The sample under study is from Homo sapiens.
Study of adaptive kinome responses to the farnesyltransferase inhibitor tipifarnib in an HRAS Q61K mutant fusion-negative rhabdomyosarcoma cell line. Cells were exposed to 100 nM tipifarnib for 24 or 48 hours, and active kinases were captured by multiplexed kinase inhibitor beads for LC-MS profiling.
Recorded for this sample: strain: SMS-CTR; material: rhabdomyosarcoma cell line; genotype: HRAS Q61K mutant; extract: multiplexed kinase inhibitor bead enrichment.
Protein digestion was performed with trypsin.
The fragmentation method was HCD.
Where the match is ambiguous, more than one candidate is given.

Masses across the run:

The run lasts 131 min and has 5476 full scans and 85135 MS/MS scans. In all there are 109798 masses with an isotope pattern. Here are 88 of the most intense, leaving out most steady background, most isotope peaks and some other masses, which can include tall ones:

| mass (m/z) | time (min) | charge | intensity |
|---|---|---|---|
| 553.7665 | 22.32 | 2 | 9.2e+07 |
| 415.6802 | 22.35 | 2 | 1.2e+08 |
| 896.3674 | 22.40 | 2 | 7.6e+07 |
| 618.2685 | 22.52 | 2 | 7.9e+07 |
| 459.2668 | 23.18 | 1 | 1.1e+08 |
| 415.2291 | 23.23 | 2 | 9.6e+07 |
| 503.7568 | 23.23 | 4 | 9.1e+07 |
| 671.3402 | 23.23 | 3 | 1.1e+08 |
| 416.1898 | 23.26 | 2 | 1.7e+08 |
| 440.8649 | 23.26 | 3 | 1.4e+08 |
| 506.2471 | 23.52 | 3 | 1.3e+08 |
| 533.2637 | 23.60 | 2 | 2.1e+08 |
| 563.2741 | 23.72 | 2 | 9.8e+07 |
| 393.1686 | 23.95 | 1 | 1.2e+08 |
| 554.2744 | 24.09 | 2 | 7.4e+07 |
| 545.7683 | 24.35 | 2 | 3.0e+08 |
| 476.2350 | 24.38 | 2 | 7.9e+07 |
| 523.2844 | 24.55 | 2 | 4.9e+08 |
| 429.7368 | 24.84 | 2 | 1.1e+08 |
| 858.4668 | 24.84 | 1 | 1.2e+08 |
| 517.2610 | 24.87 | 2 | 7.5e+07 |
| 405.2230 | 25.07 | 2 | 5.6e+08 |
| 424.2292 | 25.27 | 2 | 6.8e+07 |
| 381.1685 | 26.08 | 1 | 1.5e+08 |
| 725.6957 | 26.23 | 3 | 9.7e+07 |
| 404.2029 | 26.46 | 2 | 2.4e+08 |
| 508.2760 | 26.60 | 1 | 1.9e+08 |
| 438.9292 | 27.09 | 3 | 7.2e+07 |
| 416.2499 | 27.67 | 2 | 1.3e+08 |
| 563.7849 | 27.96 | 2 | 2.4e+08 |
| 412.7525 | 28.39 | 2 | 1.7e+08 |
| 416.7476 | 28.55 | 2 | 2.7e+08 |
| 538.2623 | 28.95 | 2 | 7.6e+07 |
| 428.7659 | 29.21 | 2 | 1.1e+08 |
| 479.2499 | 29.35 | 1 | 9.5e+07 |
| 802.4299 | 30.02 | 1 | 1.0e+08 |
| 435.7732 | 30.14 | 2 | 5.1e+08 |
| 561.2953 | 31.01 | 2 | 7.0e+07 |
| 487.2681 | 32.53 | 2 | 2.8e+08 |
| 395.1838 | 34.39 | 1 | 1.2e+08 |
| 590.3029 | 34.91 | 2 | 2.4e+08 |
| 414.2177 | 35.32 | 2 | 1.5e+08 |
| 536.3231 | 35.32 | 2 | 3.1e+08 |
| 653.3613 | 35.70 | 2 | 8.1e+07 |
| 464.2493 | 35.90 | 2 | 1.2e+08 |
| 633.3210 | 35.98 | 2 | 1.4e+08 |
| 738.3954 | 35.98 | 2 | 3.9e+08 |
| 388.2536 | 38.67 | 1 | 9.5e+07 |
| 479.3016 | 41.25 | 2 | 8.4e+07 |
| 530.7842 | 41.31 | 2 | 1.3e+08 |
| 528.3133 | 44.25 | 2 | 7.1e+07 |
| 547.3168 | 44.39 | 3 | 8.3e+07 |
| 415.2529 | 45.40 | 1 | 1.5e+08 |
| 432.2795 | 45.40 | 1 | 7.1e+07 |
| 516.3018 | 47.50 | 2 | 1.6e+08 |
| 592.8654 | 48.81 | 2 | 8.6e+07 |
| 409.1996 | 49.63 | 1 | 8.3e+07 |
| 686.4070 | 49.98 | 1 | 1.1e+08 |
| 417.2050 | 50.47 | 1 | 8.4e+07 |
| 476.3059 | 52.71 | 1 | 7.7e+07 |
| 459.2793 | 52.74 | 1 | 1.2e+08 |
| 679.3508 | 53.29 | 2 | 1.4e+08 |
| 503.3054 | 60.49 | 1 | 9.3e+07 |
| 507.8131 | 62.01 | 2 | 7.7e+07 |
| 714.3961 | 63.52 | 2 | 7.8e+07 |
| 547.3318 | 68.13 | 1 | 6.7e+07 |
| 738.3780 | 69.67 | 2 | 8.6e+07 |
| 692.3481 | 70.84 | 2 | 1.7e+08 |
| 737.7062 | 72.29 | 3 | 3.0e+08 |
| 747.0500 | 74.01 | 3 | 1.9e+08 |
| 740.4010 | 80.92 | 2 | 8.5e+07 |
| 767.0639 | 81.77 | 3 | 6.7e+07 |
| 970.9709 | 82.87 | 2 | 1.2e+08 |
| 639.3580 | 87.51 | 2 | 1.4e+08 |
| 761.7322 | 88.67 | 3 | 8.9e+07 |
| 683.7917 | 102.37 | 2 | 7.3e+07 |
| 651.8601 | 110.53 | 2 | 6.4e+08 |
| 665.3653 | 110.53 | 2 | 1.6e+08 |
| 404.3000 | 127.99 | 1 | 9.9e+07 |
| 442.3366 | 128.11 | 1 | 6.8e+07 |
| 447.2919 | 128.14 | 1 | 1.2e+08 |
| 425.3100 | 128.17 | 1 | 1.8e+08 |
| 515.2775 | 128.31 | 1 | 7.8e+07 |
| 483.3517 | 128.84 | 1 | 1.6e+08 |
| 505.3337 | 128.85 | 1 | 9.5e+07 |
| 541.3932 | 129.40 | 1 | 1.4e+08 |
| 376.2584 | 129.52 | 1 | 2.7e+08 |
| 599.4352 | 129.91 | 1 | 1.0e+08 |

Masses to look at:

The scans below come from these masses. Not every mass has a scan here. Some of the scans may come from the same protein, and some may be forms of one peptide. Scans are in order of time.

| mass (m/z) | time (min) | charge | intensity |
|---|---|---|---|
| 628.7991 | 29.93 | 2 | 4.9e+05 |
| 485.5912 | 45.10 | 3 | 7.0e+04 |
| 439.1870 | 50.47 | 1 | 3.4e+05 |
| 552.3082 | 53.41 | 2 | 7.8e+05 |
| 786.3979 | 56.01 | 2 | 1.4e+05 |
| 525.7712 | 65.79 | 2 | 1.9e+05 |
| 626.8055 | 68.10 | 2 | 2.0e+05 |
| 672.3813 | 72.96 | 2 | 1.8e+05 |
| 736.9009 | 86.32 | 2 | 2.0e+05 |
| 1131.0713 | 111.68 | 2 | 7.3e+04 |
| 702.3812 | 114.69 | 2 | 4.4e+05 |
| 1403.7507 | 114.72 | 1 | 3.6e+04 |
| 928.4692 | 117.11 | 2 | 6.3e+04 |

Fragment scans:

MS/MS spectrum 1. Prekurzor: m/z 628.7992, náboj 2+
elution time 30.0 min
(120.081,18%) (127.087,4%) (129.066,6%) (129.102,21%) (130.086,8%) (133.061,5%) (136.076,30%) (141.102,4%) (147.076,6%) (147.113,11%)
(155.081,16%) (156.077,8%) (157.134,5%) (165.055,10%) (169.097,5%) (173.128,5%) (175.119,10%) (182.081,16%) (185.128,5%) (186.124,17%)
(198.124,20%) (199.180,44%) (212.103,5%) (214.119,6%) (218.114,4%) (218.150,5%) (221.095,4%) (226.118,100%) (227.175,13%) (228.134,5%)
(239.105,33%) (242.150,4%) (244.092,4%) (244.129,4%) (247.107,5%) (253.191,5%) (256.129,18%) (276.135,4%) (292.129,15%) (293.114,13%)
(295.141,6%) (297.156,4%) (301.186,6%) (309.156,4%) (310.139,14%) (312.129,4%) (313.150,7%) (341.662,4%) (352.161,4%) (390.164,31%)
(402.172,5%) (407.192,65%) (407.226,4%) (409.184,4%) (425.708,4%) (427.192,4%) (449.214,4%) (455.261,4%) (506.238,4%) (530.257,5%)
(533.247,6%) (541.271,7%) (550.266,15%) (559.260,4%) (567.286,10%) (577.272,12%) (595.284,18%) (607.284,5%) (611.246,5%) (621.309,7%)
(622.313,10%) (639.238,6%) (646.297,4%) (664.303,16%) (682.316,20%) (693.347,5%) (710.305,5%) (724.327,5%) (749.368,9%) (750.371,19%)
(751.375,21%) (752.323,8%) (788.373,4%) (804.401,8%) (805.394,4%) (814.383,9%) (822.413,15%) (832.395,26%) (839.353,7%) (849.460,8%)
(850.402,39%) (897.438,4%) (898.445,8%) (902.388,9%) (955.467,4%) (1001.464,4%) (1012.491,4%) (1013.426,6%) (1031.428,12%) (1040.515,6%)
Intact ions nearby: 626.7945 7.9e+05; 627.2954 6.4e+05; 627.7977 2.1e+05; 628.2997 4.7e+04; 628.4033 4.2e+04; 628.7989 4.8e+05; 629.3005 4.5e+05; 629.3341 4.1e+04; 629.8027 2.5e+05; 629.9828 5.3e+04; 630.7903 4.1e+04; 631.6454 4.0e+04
Annotated peaks: 127.087 is a2, 136.076 is imm. Y, 155.081 is b2, 182.081 is y1, 212.103 is int. PGG, 226.118 is int. GPA, 228.134 is a3, 256.129 is b3, 292.129 is y2-H2O, 293.114 is y2-NH3, 297.156 is int. APQ, 310.139 is y2, 313.150 is int. GTPG, 390.164 is y3-NH3, 407.192 is y3, 427.192 is int. PGGTGG, 449.214 is b6-H2O, 550.266 is b7-H2O, 607.284 is b8-H2O, 664.303 is b9-H2O, 682.316 is b9, 822.413 is a11, 832.395 is b11-H2O, 850.402 is b11, 1001.464 is y11
Match: PGTPGGTGGPAPQY, probability 90%

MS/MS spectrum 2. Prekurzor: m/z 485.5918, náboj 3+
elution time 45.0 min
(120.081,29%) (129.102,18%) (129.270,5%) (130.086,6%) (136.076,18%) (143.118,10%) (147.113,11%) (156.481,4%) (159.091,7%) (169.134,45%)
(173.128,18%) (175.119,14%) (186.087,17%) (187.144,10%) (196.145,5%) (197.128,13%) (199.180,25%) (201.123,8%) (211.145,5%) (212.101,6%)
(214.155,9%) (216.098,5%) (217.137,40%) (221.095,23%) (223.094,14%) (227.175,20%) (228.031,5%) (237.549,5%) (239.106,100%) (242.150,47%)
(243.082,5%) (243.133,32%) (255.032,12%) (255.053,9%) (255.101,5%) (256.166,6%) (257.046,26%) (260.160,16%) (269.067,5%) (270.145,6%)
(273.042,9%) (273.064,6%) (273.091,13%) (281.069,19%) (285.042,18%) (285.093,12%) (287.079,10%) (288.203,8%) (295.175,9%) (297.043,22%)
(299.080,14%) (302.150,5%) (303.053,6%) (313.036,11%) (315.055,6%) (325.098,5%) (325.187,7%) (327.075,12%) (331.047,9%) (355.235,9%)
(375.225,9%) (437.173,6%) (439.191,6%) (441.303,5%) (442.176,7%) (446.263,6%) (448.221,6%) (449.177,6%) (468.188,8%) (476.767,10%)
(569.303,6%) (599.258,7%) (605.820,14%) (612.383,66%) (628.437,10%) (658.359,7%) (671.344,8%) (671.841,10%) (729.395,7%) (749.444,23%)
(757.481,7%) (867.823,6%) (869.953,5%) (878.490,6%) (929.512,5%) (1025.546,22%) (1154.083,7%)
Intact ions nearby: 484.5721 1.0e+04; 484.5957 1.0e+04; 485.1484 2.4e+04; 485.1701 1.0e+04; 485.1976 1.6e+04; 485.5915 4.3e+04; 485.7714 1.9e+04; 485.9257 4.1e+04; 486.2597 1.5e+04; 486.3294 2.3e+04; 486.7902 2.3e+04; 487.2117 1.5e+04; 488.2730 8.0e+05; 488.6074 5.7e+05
Annotated peaks: 120.081 is imm. F, 175.119 is y1, 217.137 is a2, 288.203 is y2, 302.150 is b3, 325.187 is int. PNI, 375.225 is y6^2, 605.820 is y10^2, 612.383 is y5, 671.344 is y11^2, 671.841 is y11^2 13C, 749.444 is y6, 878.490 is y7, 1025.546 is y8
Match: IMGQFEHPNIIR, probability 99%

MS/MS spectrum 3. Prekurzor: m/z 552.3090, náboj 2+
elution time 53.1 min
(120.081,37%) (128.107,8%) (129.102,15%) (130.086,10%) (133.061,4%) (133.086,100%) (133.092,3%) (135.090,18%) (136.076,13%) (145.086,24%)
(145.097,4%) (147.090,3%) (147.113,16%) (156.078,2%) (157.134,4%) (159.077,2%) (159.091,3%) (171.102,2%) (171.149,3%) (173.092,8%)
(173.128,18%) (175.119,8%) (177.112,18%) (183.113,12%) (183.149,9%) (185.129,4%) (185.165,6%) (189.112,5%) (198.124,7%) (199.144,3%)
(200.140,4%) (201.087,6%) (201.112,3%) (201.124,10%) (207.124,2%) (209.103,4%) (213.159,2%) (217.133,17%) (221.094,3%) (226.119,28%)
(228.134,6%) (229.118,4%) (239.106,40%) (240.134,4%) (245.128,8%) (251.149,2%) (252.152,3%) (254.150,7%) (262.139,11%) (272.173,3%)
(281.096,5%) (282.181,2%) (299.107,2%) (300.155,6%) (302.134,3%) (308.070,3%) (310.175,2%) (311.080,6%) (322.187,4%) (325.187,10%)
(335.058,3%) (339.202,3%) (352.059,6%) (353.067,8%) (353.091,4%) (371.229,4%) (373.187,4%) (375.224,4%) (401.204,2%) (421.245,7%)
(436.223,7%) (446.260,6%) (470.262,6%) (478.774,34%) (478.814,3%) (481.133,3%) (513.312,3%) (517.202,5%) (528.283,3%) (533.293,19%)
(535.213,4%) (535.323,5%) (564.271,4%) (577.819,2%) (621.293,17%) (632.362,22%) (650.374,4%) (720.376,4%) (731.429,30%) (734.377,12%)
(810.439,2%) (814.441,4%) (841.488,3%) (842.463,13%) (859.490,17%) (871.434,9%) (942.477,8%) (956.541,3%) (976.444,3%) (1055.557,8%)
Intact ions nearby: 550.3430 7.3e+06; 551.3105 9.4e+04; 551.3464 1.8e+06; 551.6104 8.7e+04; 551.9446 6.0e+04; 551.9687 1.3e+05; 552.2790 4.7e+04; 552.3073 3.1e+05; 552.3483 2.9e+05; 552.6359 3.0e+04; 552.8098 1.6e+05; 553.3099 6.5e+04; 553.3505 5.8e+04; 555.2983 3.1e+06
Annotated peaks: 120.081 is imm. F, 129.102 is y1-H2O, 130.086 is y1-NH3, 147.113 is y1, 217.133 is a2, 245.128 is b2, 262.139 is y2, 300.155 is int. ALD, 325.187 is int. PQV, 371.229 is int. VSAL, 373.187 is b3, 375.224 is y3, 421.245 is y8-H2O^2, 446.260 is y4, 470.262 is y9-NH3^2, 478.774 is y9^2, 533.293 is y5, 632.362 is y6, 731.429 is y7, 859.490 is y8, 956.541 is y9
Match: FPQVVSALDK, probability 99%
Probably mixed in: VTAEVVLAHLGGGSTSR (3+, m/z 551.97): 175.119 is y1, 201.124 is b2, 401.204 is b4, 564.271 is y6, 621.293 is y7, 734.377 is y8, 871.434 is y9, 942.477 is y10, 1055.557 is y11

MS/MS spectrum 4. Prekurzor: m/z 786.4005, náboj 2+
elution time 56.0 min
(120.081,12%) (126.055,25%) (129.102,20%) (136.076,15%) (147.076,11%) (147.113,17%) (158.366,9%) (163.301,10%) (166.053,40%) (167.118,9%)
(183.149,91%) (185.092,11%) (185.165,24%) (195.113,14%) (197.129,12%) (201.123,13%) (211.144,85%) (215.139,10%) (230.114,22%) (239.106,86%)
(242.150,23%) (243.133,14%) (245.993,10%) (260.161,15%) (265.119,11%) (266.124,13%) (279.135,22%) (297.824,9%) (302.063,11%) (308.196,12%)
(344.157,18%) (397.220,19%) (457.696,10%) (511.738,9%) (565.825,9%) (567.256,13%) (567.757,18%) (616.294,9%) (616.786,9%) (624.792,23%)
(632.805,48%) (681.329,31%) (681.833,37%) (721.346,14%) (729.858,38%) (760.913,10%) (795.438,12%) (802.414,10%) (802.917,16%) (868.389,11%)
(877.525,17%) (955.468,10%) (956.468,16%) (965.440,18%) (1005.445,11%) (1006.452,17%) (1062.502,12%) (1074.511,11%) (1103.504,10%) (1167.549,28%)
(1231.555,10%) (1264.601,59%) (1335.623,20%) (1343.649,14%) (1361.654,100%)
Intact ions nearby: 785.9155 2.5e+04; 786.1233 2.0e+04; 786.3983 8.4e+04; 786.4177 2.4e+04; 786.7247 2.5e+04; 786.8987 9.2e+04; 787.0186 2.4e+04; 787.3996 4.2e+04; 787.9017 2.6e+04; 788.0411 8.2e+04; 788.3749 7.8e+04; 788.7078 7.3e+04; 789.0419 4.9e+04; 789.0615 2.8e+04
Annotated peaks: 167.118 is int. PP-CO, 183.149 is a2, 195.113 is int. PP, 201.123 is int. SL, 211.144 is b2, 242.150 is y2-H2O, 243.133 is y2-NH3, 260.161 is y2, 266.124 is int. HQ, 308.196 is b3, 397.220 is y3, 632.805 is y11^2, 681.329 is y12^2, 681.833 is y12^2 13C, 721.346 is y13-NH3^2, 729.858 is y13^2, 795.438 is y7, 955.468 is y8, 1062.502 is b10, 1167.549 is y10, 1264.601 is y11, 1343.649 is y12-H2O, 1361.654 is y12
Match: LPPPPDC(cam)PTSLHQL, probability 99%

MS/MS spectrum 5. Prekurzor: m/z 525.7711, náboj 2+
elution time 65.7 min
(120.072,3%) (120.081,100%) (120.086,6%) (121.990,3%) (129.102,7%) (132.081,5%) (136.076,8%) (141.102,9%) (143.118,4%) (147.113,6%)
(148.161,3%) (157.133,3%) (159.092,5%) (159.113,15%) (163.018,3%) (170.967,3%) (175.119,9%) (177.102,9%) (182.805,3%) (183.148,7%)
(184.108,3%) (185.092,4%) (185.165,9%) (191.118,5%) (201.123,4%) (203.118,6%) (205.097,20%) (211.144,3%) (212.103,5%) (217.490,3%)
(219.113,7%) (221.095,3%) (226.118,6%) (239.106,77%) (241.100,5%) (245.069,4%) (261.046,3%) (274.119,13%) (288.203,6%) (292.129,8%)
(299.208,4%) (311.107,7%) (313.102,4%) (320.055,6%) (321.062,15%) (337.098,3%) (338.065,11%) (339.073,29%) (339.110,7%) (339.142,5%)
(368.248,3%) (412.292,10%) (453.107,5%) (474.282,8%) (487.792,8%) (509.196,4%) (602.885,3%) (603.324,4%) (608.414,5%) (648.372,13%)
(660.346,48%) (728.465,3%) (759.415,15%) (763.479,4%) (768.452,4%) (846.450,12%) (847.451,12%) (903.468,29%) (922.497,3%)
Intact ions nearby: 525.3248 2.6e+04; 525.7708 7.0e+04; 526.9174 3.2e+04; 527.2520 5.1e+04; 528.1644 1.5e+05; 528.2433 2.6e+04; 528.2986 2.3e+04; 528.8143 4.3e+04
Annotated peaks: 120.081 is imm. F, 159.092 is imm. W, 175.119 is y1, 177.102 is a2, 205.097 is b2, 274.119 is b3-H2O, 288.203 is y2, 292.129 is b3, 474.282 is y3, 603.324 is y4, 660.346 is y5, 759.415 is y6, 846.450 is y7, 847.451 is y7 13C, 903.468 is y8
Match: FGSVGEWLR, probability 99%

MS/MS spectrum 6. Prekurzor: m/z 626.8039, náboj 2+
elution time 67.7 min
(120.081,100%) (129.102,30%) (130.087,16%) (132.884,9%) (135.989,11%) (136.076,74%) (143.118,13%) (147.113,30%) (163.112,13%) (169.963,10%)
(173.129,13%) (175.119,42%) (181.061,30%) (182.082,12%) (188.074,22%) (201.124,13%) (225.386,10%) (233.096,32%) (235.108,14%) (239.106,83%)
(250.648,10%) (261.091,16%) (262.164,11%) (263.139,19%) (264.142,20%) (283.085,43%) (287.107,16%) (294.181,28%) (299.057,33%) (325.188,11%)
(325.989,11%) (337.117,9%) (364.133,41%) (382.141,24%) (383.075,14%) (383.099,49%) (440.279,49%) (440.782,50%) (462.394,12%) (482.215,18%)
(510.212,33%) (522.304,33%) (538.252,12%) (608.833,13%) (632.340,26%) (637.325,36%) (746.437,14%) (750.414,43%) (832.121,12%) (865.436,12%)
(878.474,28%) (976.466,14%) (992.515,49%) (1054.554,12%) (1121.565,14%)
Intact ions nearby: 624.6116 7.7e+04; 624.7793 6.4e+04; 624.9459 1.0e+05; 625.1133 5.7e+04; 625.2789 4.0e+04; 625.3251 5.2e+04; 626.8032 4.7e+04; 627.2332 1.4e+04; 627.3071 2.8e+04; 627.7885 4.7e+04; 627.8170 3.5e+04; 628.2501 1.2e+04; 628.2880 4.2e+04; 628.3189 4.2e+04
Annotated peaks: 120.081 is imm. F, 175.119 is y1, 233.096 is a2, 261.091 is b2, 522.304 is y4, 637.325 is y5, 750.414 is y6, 878.474 is y8, 992.515 is y9, 1121.565 is y10
Match: MENGALDSFLR, probability 99%

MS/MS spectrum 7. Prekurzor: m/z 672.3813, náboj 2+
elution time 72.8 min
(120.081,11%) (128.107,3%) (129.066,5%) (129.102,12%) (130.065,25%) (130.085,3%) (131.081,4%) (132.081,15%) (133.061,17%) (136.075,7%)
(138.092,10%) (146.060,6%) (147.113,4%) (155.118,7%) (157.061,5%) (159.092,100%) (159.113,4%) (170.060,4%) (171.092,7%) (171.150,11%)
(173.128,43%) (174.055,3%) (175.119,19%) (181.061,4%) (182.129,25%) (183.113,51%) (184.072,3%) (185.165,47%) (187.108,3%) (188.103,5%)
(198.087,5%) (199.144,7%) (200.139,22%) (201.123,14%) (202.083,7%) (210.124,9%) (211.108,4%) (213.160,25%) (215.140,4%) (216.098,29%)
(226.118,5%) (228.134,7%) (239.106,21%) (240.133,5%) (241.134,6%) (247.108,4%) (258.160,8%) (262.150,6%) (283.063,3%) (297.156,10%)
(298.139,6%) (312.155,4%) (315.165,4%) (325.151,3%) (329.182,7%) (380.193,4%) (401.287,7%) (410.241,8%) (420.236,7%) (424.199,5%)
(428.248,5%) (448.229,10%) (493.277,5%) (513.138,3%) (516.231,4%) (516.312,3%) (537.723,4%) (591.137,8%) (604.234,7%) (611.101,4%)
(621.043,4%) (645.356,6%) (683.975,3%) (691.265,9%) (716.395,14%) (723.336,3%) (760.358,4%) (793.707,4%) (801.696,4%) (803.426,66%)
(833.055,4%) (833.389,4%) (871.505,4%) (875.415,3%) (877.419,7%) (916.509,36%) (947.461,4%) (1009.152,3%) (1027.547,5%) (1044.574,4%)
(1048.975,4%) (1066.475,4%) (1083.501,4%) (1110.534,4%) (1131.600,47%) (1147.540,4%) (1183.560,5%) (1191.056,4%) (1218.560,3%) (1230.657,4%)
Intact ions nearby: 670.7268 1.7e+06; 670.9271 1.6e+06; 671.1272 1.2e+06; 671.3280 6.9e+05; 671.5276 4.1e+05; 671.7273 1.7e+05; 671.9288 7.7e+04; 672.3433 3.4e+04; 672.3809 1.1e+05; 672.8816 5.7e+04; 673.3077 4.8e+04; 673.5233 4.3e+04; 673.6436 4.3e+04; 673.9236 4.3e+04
Annotated peaks: 175.119 is y1, 185.165 is a2, 213.160 is b2, 297.156 is int. VSQ-H2O, 315.165 is int. VSQ, 329.182 is int. SQI, 401.287 is y3, 410.241 is b4-H2O, 428.248 is b4, 516.312 is y4, 645.356 is y5, 716.395 is y6, 803.426 is y7, 916.509 is y8, 1027.547 is y9-NH3, 1044.574 is y9, 1131.600 is y10
Match: LVSQISAEDLLR, probability 99%

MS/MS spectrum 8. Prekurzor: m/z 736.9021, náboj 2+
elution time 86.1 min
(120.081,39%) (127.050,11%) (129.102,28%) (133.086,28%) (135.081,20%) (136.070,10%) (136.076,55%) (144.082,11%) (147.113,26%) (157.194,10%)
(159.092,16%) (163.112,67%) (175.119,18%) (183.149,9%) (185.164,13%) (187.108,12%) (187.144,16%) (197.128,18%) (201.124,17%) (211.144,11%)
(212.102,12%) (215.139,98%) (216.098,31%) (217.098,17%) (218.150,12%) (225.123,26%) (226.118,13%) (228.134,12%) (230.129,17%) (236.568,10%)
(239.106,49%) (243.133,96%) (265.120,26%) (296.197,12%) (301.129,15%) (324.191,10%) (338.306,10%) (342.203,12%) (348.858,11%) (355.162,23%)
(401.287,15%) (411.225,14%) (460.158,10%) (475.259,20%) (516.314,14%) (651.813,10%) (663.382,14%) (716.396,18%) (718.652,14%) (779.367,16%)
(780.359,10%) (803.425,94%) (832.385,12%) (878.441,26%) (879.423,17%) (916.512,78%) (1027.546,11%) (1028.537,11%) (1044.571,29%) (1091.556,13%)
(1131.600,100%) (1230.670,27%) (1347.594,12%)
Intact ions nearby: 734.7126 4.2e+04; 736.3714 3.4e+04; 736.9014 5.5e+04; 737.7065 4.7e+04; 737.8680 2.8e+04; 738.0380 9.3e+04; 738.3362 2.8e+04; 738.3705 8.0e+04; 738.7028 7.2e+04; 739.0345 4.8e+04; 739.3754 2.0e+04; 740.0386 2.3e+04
Compared with scan 7, this peptide measures about 129.04 Da heavier. Shared peaks include that scan's y1, y3, y4, y6, y7, y8, y9 and y10. Shifted by that mass: that scan's b2 to 342.203 (b3 here).
Annotated peaks: 175.119 is y1, 187.108 is int. VS, 201.124 is int. IS, 215.139 is a2, 216.098 is int. SQ, 225.123 is b2-H2O, 243.133 is b2, 324.191 is b3-H2O, 342.203 is b3, 401.287 is y3, 411.225 is b4-H2O, 516.314 is y4, 716.396 is y6, 803.425 is y7, 916.512 is y8, 1027.546 is y9-NH3, 1044.571 is y9, 1131.600 is y10, 1230.670 is y11
Match: ELVSQISAEDLLR, probability 99%

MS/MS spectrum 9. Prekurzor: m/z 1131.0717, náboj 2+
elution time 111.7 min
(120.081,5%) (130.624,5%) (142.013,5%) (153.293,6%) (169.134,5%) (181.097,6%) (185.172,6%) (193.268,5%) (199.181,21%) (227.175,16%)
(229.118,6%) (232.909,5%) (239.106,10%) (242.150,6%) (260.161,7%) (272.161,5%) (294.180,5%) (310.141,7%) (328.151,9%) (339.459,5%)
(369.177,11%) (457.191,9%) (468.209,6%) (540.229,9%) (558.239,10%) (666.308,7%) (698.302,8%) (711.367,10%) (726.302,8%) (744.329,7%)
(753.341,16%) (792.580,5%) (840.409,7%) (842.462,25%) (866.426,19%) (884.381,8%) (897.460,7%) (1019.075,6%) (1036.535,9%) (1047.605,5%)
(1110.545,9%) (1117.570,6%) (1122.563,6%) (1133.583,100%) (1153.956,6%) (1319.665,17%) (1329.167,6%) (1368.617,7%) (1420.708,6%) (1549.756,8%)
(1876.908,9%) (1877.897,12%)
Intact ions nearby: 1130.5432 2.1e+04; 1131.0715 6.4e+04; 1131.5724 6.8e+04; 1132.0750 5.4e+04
Annotated peaks: 120.081 is imm. F, 199.181 is a2, 227.175 is b2, 272.161 is int. LGT, 294.180 is y2, 310.141 is int. PTE-H2O, 328.151 is int. PTE, 457.191 is int. PTEE, 558.239 is int. PTEET, 666.308 is y5, 753.341 is y6, 866.426 is y7, 1036.535 is y9, 1110.545 is b10-H2O, 1122.563 is parent-NH3^2, 1133.583 is y10, 1319.665 is y11, 1420.708 is y12, 1549.756 is y13, 1876.908 is y16, 1877.897 is y16 13C
Match: ILGTPTEETWPGILSNEEFK, probability 99%

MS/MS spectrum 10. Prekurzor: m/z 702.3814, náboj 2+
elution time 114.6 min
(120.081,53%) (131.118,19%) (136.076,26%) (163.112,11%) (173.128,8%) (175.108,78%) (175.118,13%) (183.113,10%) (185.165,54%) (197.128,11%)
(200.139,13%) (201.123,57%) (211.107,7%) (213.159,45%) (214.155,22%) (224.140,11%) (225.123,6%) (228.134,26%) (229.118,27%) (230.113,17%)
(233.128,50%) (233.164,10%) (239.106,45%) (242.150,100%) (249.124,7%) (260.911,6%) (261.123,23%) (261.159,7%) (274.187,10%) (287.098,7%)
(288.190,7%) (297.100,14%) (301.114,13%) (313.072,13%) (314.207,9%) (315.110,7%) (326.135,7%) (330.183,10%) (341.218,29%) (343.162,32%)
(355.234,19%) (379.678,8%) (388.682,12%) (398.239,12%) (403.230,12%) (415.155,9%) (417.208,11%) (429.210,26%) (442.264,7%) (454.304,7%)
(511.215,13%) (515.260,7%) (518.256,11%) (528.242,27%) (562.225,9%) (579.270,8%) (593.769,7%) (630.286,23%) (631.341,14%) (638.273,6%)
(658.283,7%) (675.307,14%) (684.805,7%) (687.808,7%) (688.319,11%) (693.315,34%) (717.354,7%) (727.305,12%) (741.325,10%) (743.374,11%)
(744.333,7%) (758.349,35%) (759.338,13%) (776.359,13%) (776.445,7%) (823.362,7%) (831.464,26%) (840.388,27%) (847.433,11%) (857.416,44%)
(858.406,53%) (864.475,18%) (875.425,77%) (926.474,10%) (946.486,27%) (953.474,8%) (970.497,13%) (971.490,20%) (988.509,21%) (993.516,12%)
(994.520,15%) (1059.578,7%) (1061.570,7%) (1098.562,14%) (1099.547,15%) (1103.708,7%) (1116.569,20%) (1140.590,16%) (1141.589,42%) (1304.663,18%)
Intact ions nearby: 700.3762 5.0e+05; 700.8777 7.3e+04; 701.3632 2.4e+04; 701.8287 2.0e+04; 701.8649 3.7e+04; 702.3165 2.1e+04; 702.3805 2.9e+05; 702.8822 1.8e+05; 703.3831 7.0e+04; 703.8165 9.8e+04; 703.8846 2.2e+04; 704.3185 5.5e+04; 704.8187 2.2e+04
Annotated peaks: 120.081 is imm. F, 175.108 is y2, 200.139 is a2, 211.107 is b2-NH3, 228.134 is b2, 287.098 is int. NDG, 288.190 is y3, 301.114 is int. DGQ, 314.207 is int. TVI, 326.135 is b3-NH3, 341.218 is int. VIQ, 343.162 is b3, 355.234 is int. IQL, 398.239 is y4-H2O, 415.155 is int. NDGQ, 442.264 is int. TVIQ, 454.304 is int. VIQL, 511.215 is b5-NH3, 528.242 is b5, 658.283 is b6-NH3, 675.307 is b6, 758.349 is b7-H2O, 759.338 is b7-NH3, 776.359 is b7, 847.433 is a8, 857.416 is b8-H2O, 858.406 is b8-NH3, 875.425 is b8, 970.497 is b9-H2O, 971.490 is b9-NH3, 988.509 is b9, 1098.562 is b10-H2O, 1099.547 is b10-NH3, 1116.569 is b10
Match: LNDGQFTVIQLVG, probability 99%

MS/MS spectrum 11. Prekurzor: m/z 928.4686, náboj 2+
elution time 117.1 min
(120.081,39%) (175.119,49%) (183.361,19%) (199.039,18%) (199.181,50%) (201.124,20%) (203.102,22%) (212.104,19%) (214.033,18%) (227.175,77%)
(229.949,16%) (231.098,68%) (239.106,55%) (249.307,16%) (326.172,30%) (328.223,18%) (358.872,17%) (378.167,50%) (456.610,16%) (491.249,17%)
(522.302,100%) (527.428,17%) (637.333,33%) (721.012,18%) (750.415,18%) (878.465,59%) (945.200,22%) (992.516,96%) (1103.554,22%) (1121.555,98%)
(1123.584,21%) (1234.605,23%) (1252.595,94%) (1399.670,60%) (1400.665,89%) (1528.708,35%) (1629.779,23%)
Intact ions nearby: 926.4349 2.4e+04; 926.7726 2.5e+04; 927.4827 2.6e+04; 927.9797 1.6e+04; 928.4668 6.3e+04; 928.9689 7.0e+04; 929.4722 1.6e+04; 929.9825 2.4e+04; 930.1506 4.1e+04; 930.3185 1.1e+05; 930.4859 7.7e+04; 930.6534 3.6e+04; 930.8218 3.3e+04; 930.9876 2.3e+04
Against scan 6, the neutral mass is about 603.33 Da heavier. Shared peaks include scan 6's y1, y4, y5, y6, y8, y9 and y10.
Annotated peaks: 120.081 is imm. F, 175.119 is y1, 199.181 is a2, 203.102 is int. TE-CO, 227.175 is b2, 231.098 is int. TE, 328.223 is b3, 378.167 is int. TEF, 491.249 is int. LTEF, 522.302 is y4, 637.333 is y5, 750.415 is y6, 878.465 is y8, 992.516 is y9, 1103.554 is y10-H2O, 1121.555 is y10, 1252.595 is y11, 1399.670 is y12, 1400.665 is y12 13C, 1528.708 is y13
Match: ILTEFMENGALDSFLR, probability 85% or IITEFMENGALDSFLR, probability 15%

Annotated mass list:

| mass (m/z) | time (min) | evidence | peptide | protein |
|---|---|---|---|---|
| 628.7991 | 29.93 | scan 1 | PGTPGGTGGPAPQY | EPHB4 |
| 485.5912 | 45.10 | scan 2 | IMGQFEHPNIIR | EPHB4 |
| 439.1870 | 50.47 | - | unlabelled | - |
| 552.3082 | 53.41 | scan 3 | FPQVVSALDK | EPHB4 |
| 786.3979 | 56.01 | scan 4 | LPPPPDC(cam)PTSLHQL | EPHB4 |
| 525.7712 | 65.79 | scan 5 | FGSVGEWLR | EPHB4 |
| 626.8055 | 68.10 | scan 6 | MENGALDSFLR | EPHB4 (or a close relative) |
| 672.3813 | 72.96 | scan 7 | LVSQISAEDLLR | EPHB4 |
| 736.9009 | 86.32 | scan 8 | ELVSQISAEDLLR | EPHB4 |
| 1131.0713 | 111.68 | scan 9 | ILGTPTEETWPGILSNEEFK | CDK16 |
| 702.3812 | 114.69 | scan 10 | LNDGQFTVIQLVG | EPHB4 (or a close relative) |
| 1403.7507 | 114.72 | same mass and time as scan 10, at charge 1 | LNDGQFTVIQLVG | EPHB4 (or a close relative) |
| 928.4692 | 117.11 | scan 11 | ILTEFMENGALDSFLR | EPHB4 (or a close relative) |

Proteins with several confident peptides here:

- Scans 1, 2, 3, 4, 5, 6, 7, 8, 10 and 11: 10 peptides of Ephrin type-B receptor 4 (EPHB4, P54760). These scans cover residues 667-678, 691-719, 839-852, 867-876, 909-917, 937-949 and 974-987 of its 987 residues. 3 of the peptides could also come from a close relative.